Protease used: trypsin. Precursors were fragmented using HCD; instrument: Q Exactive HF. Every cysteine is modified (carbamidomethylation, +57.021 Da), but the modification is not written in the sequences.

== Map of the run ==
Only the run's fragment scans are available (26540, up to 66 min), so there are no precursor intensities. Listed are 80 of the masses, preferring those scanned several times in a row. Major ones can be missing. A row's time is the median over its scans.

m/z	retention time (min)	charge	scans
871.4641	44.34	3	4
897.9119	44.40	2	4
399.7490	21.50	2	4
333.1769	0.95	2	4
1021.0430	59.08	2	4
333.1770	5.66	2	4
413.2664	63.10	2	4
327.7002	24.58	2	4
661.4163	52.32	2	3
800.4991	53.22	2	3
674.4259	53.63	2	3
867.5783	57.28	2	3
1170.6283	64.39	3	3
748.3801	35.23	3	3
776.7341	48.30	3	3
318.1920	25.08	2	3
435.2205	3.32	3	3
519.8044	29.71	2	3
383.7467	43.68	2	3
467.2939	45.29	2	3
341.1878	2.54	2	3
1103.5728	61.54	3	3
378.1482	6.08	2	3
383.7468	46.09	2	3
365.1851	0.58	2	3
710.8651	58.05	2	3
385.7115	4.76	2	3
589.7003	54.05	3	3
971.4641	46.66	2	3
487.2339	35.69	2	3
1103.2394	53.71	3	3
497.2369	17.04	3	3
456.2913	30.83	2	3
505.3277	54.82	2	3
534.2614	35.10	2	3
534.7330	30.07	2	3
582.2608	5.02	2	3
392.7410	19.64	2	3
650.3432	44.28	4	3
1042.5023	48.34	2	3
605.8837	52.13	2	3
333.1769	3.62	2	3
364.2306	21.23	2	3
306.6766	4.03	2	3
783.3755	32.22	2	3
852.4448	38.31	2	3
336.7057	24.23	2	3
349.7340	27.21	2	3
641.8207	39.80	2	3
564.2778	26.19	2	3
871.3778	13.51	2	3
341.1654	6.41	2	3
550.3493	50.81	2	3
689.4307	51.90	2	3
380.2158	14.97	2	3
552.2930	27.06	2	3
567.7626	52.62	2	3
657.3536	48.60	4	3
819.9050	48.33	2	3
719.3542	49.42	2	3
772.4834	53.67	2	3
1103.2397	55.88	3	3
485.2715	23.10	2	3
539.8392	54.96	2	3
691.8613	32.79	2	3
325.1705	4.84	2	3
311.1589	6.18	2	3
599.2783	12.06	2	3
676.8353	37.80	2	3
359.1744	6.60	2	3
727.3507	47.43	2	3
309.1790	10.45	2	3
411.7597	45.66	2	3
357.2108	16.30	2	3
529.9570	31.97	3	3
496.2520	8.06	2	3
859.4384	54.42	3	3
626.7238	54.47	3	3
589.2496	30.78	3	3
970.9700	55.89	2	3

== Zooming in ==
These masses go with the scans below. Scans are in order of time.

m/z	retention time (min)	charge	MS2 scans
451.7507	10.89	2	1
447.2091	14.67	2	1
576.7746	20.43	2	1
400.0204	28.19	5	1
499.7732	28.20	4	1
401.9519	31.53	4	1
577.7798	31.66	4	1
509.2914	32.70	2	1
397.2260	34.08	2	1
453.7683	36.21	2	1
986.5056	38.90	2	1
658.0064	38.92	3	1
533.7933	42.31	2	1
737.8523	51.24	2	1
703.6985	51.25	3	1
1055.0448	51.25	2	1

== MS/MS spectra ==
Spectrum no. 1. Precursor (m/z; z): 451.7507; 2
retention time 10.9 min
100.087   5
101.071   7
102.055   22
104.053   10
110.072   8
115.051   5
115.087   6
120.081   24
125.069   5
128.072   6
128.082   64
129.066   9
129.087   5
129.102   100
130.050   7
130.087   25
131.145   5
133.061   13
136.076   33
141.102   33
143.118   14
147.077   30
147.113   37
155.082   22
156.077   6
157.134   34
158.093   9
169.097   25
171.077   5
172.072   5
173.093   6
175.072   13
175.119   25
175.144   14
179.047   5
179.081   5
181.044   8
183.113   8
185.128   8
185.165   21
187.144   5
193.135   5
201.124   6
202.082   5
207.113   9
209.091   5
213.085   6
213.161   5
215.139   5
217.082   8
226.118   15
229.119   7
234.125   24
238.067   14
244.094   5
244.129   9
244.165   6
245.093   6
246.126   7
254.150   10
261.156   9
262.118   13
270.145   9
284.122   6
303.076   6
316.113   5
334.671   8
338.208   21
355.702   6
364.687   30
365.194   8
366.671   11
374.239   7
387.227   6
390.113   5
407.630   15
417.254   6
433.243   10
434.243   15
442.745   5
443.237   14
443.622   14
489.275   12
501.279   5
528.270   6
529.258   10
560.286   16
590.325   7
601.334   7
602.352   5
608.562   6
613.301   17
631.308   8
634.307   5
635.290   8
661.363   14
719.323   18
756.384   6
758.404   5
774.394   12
Putative peptide: KGDIDLNK (fairly confident, 90%)
Peak assignments:
y1 147.113
y2 261.156
y3 374.239
y4 489.275
y5 602.352
y7 774.394
b5 529.258
b7 756.384
y1-H2O 129.102
y1-NH3 130.087
y2-NH3 244.129
b2-NH3 169.097
b3-NH3 284.122
precursor-H2O^2 442.745
precursor-NH3^2 443.237

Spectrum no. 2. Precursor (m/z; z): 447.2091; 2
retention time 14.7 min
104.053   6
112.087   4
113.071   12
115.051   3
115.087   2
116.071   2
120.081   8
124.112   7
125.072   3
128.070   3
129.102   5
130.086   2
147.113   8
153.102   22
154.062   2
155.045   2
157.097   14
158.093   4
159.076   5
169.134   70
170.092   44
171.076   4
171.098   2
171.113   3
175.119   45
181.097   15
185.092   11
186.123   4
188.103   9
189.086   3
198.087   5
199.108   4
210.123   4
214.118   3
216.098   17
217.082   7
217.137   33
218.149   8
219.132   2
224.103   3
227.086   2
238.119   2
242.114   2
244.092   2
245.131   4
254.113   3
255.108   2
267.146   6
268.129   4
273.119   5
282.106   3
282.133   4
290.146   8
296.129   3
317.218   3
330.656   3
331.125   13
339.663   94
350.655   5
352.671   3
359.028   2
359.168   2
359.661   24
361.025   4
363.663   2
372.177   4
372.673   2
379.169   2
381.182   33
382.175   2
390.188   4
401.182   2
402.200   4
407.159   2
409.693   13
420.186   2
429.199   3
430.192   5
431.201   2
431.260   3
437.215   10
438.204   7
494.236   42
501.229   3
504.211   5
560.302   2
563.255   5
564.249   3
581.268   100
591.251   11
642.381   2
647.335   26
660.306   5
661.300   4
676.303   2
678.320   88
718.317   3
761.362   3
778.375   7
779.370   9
Putative peptide: GGTPSGFDR (confident, 99%)
Peak assignments:
y1 175.119
y2 290.146
y3 437.215
y4 494.236
y5 581.268
y6 678.320
y6^2 339.663
y7 779.370
y7^2 390.188
b2 115.051
b3 216.098
y1-NH3 158.093
y2-NH3 273.119
y3-NH3 420.186
y5-H2O 563.255
y5-H2O^2 282.133
y6-H2O 660.306
y6-NH3 661.300
y6-H2O^2 330.656
y7-H2O 761.362
y7-H2O^2 381.182
y8-H2O^2 409.693
b3-H2O 198.087
b5-H2O 382.175
a3 188.103
precursor-H2O^2 438.204
int. PS-CO 157.097
int. GT 159.076
int. TP-CO 171.113
int. TP-H2O 181.097
int. PS 185.092
int. TP 199.108
int. PSG-H2O 224.103
int. PSG 242.114
int. SGFD 407.159
int. PSGFD 504.211
Imm-R-NH3 112.087
Imm-F 120.081
Looks chimeric with: LMSENVAK (2+, m/z 446.23): y1 147.113, y2 218.149, b2 245.131, y3 317.218, y4 431.260, y5 560.302, y6 647.335, y7 778.375

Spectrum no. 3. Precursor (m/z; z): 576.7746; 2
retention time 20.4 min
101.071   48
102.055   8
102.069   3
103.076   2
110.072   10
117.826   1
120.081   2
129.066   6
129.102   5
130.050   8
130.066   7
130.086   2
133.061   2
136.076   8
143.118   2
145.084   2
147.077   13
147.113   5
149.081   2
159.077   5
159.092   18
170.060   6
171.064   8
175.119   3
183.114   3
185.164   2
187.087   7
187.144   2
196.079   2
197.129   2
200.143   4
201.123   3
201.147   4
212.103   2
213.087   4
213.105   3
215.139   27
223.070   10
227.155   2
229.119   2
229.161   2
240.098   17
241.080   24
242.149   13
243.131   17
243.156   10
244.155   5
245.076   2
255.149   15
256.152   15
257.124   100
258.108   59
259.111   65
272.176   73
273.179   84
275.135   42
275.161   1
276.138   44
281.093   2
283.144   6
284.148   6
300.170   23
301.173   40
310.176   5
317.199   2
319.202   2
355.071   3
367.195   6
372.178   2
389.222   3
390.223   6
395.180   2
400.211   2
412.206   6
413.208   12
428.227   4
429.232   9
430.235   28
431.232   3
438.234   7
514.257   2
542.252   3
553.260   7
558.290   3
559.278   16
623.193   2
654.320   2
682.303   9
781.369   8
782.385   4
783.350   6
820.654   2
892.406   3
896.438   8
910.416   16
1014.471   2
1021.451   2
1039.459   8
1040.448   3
Putative peptide: LEEVEDAGYK (fairly confident, 90%)
Peak assignments:
y1 147.113
y2 310.176
y3 367.195
y4 438.234
y5 553.260
y6 682.303
y7 781.369
y8 910.416
y9 1039.459
b2 243.131
b3 372.178
y1-H2O 129.102
y1-NH3 130.086
y8-H2O 892.406
y9-H2O 1021.451
a2 215.139
Imm-E 102.055
Imm-Y 136.076

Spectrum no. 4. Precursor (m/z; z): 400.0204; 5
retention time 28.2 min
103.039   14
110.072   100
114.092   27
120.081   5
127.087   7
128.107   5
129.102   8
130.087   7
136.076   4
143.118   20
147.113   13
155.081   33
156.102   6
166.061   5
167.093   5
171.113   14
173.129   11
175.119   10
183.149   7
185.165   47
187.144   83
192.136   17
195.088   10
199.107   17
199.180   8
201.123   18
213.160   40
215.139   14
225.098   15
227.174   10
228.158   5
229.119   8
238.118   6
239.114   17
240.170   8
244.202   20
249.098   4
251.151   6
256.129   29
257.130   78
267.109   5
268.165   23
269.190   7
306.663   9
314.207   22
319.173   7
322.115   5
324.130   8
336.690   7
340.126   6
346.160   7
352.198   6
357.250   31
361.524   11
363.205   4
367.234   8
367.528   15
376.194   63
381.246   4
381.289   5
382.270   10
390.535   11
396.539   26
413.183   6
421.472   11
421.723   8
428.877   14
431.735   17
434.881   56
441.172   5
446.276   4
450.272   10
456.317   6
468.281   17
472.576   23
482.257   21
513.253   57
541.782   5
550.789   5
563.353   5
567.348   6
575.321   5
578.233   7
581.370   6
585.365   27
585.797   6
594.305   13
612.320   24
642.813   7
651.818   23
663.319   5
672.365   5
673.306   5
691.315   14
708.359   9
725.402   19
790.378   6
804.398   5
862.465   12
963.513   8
Putative peptide: LVTPGLIDSHTHLVHGGSR (confident, 99%)
Peak assignments:
y1 175.119
y3 319.173
y4 376.194
y5 513.253
y5^2 257.130
y6 612.320
y6^2 306.663
y7 725.402
y7^2 363.205
y8 862.465
y8^2 431.735
y9 963.513
y9^2 482.257
y10^2 550.789
y10^3 367.528
y11^2 594.305
y11^3 396.539
y12^2 651.818
y12^3 434.881
y13^2 708.359
y13^3 472.576
b2 213.160
b3 314.207
b5 468.281
b6 581.370
y10-H2O^2 541.782
y11-NH3^2 585.797
y12-H2O^2 642.813
b5-H2O 450.272
b6-H2O 563.353
a2 185.165
int. PG-CO 127.087
int. GL-CO 143.118
int. PG 155.081
int. HG-CO 167.093
int. GL 171.113
int. VT-CO 173.129
int. HG 195.088
int. TP 199.107
int. LI-CO 199.180
int. VT 201.123
int. SH 225.098
int. LI 227.174
int. ID 229.119
int. TPG-H2O 238.118
int. HT 239.114
int. HL 251.151
int. TPG 256.129
int. PGL 268.165
int. DSH-H2O 322.115
int. DSH 340.126
int. THL 352.198
int. PGLI 381.246
int. DSHT 441.172
Imm-H 110.072

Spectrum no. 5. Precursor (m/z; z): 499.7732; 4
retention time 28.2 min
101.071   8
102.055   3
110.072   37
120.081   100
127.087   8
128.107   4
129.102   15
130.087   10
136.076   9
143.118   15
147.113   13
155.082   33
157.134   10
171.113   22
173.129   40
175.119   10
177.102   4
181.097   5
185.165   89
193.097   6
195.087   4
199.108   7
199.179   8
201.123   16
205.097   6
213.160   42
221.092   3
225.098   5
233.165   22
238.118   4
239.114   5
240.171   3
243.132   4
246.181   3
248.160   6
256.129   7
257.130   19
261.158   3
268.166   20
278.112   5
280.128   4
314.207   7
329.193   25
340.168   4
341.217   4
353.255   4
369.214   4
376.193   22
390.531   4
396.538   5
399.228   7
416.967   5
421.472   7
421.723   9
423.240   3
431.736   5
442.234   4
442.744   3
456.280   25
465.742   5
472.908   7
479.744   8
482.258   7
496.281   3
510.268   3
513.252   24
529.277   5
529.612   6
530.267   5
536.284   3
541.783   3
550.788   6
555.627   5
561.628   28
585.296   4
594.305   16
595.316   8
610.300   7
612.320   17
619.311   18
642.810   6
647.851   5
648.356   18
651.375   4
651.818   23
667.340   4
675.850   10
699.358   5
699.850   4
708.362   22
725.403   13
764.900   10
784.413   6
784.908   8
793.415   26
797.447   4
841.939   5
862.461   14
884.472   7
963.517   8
Same neutral mass as scan 4, in a different charge state and at about the same time. The peaks in common include scan 4's y8^2, y9, y9^2, y10^2, y11^2, y11^3, y12^2 and y13^2.
Putative peptide: LVTPGLIDSHTHLVHGGSR (confident, 99%)
Peak assignments:
y1 175.119
y4 376.193
y5 513.252
y5^2 257.130
y6 612.320
y7 725.403
y8 862.461
y8^2 431.736
y9 963.517
y9^2 482.258
y10^2 550.788
y11^2 594.305
y11^3 396.538
y12^2 651.818
y13^2 708.362
y14^2 764.900
y14^3 510.268
y15^2 793.415
y15^3 529.277
y16^2 841.939
y16^3 561.628
y16^4 421.472
y17^3 595.316
b2 213.160
b3 314.207
y10-H2O^2 541.783
y11-H2O^2 585.296
y12-H2O^2 642.810
y13-H2O^2 699.358
y13-NH3^2 699.850
y15-H2O^2 784.413
a2 185.165
int. PG-CO 127.087
int. GL-CO 143.118
int. PG 155.082
int. GL 171.113
int. VT-CO 173.129
int. TP-H2O 181.097
int. HG 195.087
int. TP 199.108
int. VT 201.123
int. SH 225.098
int. TPG-H2O 238.118
int. HT 239.114
int. TPG 256.129
int. PGL 268.166
int. TPGL 369.214
Imm-H 110.072
y16^4+i 421.723
y15^3+i 529.612

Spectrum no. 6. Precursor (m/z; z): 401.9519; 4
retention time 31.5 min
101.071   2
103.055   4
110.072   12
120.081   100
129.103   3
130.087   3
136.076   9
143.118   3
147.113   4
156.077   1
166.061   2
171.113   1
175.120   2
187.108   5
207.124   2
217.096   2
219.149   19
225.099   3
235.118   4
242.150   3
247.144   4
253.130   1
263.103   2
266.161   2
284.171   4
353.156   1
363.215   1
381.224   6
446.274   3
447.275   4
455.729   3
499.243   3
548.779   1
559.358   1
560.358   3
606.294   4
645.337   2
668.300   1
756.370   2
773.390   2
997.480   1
Putative peptide: FVFDVSHQTYPHK (confident, 99%)
Peak assignments:
y1 147.113
y2 284.171
y3 381.224
y5 645.337
y6 773.390
y7^2 455.729
y8 997.480
y8^2 499.243
y9^2 548.779
y10^2 606.294
b2 247.144
y1-H2O 129.103
y1-NH3 130.087
y2-H2O 266.161
y3-H2O 363.215
y6-NH3 756.370
a2 219.149
int. VS 187.108
int. PH-CO 207.124
int. SH 225.099
int. PH 235.118
int. FD 263.103
int. SHQ 353.156
Imm-Q 101.071
Imm-H 110.072
Imm-F 120.081
Imm-Y 136.076

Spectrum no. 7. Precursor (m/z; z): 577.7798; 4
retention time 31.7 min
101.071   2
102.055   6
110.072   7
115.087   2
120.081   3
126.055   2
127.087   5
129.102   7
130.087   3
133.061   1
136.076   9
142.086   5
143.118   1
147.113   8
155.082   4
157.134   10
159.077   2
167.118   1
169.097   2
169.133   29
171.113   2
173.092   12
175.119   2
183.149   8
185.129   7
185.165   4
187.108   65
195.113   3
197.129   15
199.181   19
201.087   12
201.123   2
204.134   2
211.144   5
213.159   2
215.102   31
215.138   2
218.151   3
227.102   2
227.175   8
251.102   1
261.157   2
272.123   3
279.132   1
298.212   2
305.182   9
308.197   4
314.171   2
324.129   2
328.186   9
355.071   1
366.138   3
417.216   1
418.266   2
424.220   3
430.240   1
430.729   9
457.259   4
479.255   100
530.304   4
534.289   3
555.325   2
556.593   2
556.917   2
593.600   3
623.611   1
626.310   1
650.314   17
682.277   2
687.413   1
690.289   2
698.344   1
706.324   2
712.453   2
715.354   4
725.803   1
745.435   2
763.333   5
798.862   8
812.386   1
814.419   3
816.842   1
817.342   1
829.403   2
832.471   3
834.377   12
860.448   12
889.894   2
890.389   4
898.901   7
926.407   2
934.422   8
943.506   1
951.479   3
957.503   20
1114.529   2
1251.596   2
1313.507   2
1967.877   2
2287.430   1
Putative peptide: DVLLAEAANCHYHVCHISAK (confident, 99%)
Peak assignments:
y1 147.113
y2 218.151
y3 305.182
y4 418.266
y5 555.325
y6 715.354
y7 814.419
y8 951.479
y9 1114.529
y10 1251.596
y10^2 626.310
y11^2 706.324
y12^2 763.333
y13^2 798.862
y14^2 834.377
y14^3 556.593
y15^2 898.901
y16^2 934.422
b2 215.102
b3 328.186
y1-H2O 129.102
y1-NH3 130.087
y2-NH3 201.123
y15-H2O^2 889.894
y15-NH3^2 890.389
a2 187.108
int. AEA 272.123
int. LLA 298.212
int. LAE 314.171
Imm-E 102.055
Imm-H 110.072
Imm-Y 136.076

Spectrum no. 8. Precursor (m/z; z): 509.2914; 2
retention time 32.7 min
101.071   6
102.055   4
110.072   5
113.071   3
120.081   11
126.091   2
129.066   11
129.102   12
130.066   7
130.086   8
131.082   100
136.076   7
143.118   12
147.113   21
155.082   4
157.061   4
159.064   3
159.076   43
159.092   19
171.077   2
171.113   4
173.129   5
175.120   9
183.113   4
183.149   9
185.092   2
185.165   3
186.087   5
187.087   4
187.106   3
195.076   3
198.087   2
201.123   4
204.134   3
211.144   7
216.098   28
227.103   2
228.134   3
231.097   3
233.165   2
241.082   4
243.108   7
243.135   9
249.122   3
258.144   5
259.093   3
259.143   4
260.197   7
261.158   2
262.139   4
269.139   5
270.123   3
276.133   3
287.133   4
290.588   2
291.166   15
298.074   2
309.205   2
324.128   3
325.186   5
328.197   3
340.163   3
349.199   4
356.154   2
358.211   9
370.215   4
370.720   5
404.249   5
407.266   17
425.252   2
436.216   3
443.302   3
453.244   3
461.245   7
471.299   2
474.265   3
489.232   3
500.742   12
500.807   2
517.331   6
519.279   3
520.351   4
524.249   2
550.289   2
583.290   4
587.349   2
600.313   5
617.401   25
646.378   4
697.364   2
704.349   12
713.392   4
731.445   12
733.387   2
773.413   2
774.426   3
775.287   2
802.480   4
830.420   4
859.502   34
Putative peptide: SAGANPIFLK (confident, 99%)
Peak assignments:
y1 147.113
y2 260.197
y3 407.266
y4 520.351
y5 617.401
y5^2 309.205
y6 731.445
y7 802.480
y8 859.502
b2 159.076
b3 216.098
b4 287.133
y1-H2O 129.102
y1-NH3 130.086
b3-H2O 198.087
a2 131.082
int. AG-CO 101.071
int. AG 129.066
int. PI-CO 183.149
int. AN 186.087
int. PI 211.144
int. IF-CO 233.165
int. GAN 243.108
int. IF 261.158
int. NPI 325.186
int. GANP 340.163
int. PIF 358.211
int. PIFL 471.299
Imm-F 120.081

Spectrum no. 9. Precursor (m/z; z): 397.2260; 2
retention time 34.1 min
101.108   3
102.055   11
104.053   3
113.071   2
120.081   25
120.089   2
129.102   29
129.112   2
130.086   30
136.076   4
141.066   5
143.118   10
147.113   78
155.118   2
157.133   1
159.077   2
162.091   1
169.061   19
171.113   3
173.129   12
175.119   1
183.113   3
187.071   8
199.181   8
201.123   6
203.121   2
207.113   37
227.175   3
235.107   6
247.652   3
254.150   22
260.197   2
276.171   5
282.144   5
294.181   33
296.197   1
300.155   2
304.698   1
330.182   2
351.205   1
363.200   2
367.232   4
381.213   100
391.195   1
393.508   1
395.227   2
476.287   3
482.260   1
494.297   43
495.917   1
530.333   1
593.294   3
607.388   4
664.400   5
Putative peptide: EGIISFK (confident, 99%)
Peak assignments:
y1 147.113
y2 294.181
y3 381.213
y4 494.297
y4^2 247.652
y6 664.400
b2 187.071
b3 300.155
y1-H2O 129.102
y1-NH3 130.086
y2-H2O 276.171
y3-H2O 363.200
y4-H2O 476.287
b2-H2O 169.061
b3-H2O 282.144
b4-H2O 395.227
b5-H2O 482.260
a1 102.055
a2 159.077
int. GI-CO 143.118
int. GI 171.113
int. IS-CO 173.129
int. IS-H2O 183.113
int. II-CO 199.181
int. IS 201.123
int. SF-CO 207.113
int. II 227.175
int. SF 235.107
Imm-K 101.108
Imm-F 120.081

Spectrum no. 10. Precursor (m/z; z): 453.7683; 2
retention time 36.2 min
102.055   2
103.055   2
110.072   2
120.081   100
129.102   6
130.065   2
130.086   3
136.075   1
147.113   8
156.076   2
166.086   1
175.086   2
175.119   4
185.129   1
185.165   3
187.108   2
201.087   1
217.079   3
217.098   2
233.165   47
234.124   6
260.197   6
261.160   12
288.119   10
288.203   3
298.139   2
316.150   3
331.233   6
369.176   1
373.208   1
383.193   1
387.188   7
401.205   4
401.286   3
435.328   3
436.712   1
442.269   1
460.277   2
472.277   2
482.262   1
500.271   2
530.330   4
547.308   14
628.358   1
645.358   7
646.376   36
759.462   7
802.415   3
Putative peptide: FLVSEALK (confident, 99%)
Peak assignments:
y1 147.113
y2 260.197
y3 331.233
y4 460.277
y5 547.308
y6 646.376
y7 759.462
b2 261.160
y1-H2O 129.102
y1-NH3 130.086
y4-H2O 442.269
a2 233.165
int. AL 185.129
int. VS 187.108
int. EA 201.087
int. SEA 288.119
int. VSE-H2O 298.139
int. VSE 316.150
int. VSEA 387.188
int. SEAL 401.205
Imm-E 102.055
Imm-F 120.081

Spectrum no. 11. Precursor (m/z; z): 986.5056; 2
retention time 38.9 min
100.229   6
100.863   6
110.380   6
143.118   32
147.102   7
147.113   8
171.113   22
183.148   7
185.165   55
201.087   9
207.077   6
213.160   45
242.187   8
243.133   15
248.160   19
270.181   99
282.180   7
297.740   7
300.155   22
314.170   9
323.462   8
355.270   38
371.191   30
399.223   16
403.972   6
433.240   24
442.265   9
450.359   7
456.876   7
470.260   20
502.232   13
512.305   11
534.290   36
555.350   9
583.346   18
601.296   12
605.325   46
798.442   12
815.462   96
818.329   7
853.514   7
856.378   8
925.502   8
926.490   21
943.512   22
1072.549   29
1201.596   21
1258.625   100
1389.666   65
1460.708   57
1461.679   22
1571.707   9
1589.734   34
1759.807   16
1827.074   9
Putative peptide: IVGIEAMGEEQPIATNATK (confident, 99%)
Peak assignments:
y1 147.113
y2 248.160
y4 433.240
y5 534.290
y6 605.325
y8 815.462
y9 943.512
y10 1072.549
y11 1201.596
y11^2 601.296
y12 1258.625
y13 1389.666
y14 1460.708
y15 1589.734
b2 213.160
b3 270.181
b5 512.305
b6 583.346
y8-NH3 798.442
y9-H2O 925.502
y9-NH3 926.490
y15-H2O 1571.707
a2 185.165
a3 242.187
a6 555.350
int. GI-CO 143.118
int. GI 171.113
int. EA 201.087
int. IE 243.133
int. PIA 282.180
int. GIE 300.155
int. IEA 314.170
int. GIEA 371.191
int. VGIE 399.223

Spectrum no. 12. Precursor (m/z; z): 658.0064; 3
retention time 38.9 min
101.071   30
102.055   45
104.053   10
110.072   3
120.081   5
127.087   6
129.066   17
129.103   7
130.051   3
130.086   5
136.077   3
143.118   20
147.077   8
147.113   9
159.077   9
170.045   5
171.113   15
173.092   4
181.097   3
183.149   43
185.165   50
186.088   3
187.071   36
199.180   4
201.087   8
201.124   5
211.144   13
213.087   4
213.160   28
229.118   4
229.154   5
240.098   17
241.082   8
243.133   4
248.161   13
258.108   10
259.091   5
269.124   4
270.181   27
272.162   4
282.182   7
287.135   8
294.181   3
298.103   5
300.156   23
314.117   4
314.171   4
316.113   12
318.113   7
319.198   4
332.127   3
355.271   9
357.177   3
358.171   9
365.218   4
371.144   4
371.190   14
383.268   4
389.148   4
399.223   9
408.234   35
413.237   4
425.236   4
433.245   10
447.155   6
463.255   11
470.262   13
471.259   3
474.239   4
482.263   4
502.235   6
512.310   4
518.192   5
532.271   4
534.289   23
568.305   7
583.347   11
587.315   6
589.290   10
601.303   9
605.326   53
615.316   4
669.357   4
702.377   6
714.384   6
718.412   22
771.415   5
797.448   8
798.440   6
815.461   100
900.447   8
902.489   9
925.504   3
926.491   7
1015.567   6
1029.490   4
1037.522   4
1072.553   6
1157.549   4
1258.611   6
Same neutral mass as scan 11, in a different charge state and at about the same time. Recurring here: scan 11's y2, y4, y5, y6, y8, y10, y11^2 and y12.
Putative peptide: IVGIEAMGEEQPIATNATK (confident, 99%)
Peak assignments:
y1 147.113
y2 248.161
y3 319.198
y4 433.245
y5 534.289
y6 605.326
y7 718.412
y8 815.461
y8^2 408.234
y10 1072.553
y11^2 601.303
y12 1258.611
b2 213.160
b3 270.181
b4 383.268
b5 512.310
b6 583.347
b7 714.384
b8 771.415
b9 900.447
b10 1029.490
b11 1157.549
y1-H2O 129.103
y1-NH3 130.086
y6-H2O 587.315
y8-H2O 797.448
y8-NH3 798.440
y8-H2O^2 399.223
y9-H2O 925.504
y9-NH3 926.491
y9-H2O^2 463.255
a2 185.165
a4 355.271
int. GI-CO 143.118
int. GE-CO 159.077
int. GI 171.113
int. AT 173.092
int. PI-CO 183.149
int. NA 186.088
int. GE 187.071
int. EA 201.087
int. PI 211.144
int. EQ-H2O 240.098
int. EE-H2O 241.082
int. IE 243.133
int. EQ 258.108
int. EE 259.091
int. ATN-H2O 269.124
int. PIA 282.182
int. ATN 287.135
int. GEE-H2O 298.103
int. GIE 300.156
int. EAM-H2O 314.117
int. IEA 314.171
int. GEE 316.113
int. MGE 318.113
int. EAM 332.127
int. ATNA 358.171
int. GIEA 371.190
int. EAMG 389.148
int. MGEE 447.155
int. PIATNA 568.305
Imm-Q 101.071
Imm-E 102.055
Imm-M 104.053

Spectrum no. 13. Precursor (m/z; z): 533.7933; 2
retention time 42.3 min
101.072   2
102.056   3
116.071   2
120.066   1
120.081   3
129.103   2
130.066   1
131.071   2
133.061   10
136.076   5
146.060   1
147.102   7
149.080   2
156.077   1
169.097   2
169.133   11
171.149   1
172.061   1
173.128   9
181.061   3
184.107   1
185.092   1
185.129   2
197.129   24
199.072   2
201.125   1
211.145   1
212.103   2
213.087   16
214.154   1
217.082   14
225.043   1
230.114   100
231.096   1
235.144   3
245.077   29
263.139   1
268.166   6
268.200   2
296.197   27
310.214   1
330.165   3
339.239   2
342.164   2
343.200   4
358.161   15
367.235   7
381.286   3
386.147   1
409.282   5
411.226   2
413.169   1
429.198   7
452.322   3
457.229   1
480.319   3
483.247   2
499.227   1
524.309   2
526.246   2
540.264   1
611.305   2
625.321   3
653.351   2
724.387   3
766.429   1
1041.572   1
Putative peptide: DEIAPVVIPN (confident, 99%)
Peak assignments:
y1 133.061
y2 230.114
y3 343.200
b2 245.077
b3 358.161
b4 429.198
b5 526.246
b6 625.321
b7 724.387
y2-H2O 212.103
y2-NH3 213.087
y5-NH3 524.309
a2 217.082
a3 330.165
int. AP 169.097
int. PV-CO 169.133
int. IA 185.129
int. PV 197.129
int. IP 211.145
int. APV 268.166
int. PVV 296.197
int. VIP 310.214
int. APVV 367.235
int. PVVI 409.282
int. EIAP 411.226
Imm-E 102.056

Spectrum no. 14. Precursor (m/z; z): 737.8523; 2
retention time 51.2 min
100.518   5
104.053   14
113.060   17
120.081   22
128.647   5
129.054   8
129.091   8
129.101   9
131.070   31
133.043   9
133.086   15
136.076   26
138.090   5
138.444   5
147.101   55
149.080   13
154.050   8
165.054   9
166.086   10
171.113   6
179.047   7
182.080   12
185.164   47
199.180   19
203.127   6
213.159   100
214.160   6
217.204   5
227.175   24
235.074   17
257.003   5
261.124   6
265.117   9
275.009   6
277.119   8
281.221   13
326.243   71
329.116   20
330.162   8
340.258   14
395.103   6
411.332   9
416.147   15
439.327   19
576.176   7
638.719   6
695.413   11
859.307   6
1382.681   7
Putative peptide: VLLLITDMCSM[+15.9949]Y (confident, 99%)
Peak assignments:
y1 182.080
y2 329.116
y3 416.147
y4 576.176
b2 213.159
b3 326.243
b4 439.327
y2-CH4SO 265.117
a2 185.164
a4 411.332
int. LL-CO 199.180
int. LL 227.175
int. SM[+15.9949] 235.074
int. ITD 330.162
int. LLL 340.258
int. CSM[+15.9949] 395.103
Imm-M 104.053
Imm-C(cam) 133.043
Imm-Y 136.076
b2+i 214.160

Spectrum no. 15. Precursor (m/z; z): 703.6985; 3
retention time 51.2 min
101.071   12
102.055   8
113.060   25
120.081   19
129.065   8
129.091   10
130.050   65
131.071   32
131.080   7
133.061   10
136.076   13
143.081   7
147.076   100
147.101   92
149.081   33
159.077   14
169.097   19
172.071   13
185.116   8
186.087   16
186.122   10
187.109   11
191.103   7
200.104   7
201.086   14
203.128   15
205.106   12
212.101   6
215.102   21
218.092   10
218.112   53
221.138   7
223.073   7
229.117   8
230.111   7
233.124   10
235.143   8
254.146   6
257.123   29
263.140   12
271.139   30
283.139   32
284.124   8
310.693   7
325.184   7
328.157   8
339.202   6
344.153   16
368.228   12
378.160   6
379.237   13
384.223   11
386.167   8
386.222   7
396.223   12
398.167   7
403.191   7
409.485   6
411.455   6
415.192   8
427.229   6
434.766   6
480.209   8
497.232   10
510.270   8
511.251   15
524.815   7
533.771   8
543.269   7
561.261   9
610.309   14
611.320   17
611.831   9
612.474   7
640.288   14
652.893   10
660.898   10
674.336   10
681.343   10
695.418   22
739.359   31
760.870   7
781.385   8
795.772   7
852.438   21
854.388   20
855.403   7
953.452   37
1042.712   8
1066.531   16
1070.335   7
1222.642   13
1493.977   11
Putative peptide: VDPANIDEVIVGNVLSAGQAQ (confident, 98%)
Peak assignments:
y1 147.076
y2 218.112
y4 403.191
y6 561.261
y7 674.336
b2 215.102
b5 497.232
b6 610.309
b8 854.388
b9 953.452
b10 1066.531
b12 1222.642
y1-H2O 129.065
y1-NH3 130.050
y2-H2O 200.104
y2-NH3 201.086
y3-H2O 328.157
y4-NH3 386.167
b5-NH3 480.209
a2 187.109
int. AGQ 257.123
int. VGN 271.139
int. PAN 283.139
int. DPA 284.124
int. SAGQ 344.153
int. IVGN 384.223
int. PANI 396.223
int. DPAN 398.167
int. PANID 511.251
int. PANIDE 640.288
Imm-Q 101.071
Imm-E 102.055

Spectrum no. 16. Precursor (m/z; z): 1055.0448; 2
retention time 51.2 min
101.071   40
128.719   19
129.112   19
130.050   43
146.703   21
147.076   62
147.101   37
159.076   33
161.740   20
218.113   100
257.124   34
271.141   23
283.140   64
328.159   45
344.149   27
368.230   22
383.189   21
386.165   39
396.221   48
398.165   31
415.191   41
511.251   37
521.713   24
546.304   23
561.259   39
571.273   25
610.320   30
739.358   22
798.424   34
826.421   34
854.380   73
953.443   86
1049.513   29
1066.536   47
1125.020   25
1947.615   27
Same neutral mass as scan 15, in a different charge state and at about the same time. Shared peaks include that scan's b6, b8, b9, b10, y1, y2 and y6.
Putative peptide: VDPANIDEVIVGNVLSAGQAQ (fairly confident, 90%)
Peak assignments:
y1 147.076
y2 218.113
y6 561.259
b4 383.189
b6 610.320
b8 854.380
b9 953.443
b10 1066.536
y1-NH3 130.050
y3-H2O 328.159
y4-NH3 386.165
b10-NH3 1049.513
int. SA 159.076
int. AGQ 257.124
int. VGN 271.141
int. PAN 283.140
int. PANI 396.221
int. DPAN 398.165
int. PANID 511.251
Imm-Q 101.071

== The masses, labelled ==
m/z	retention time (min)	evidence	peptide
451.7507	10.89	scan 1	KGDIDLNK
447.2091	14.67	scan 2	GGTPSGFDR
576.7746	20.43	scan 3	LEEVEDAGYK
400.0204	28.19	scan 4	LVTPGLIDSHTHLVHGGSR
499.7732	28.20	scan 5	LVTPGLIDSHTHLVHGGSR
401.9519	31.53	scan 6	FVFDVSHQTYPHK
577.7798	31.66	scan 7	DVLLAEAANCHYHVCHISAK
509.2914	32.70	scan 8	SAGANPIFLK
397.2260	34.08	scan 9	EGIISFK
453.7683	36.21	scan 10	FLVSEALK
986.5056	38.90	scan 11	IVGIEAMGEEQPIATNATK
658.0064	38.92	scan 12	IVGIEAMGEEQPIATNATK
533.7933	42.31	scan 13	DEIAPVVIPN
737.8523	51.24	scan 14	VLLLITDMCSM[+15.9949]Y
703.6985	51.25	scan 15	VDPANIDEVIVGNVLSAGQAQ
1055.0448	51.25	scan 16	VDPANIDEVIVGNVLSAGQAQ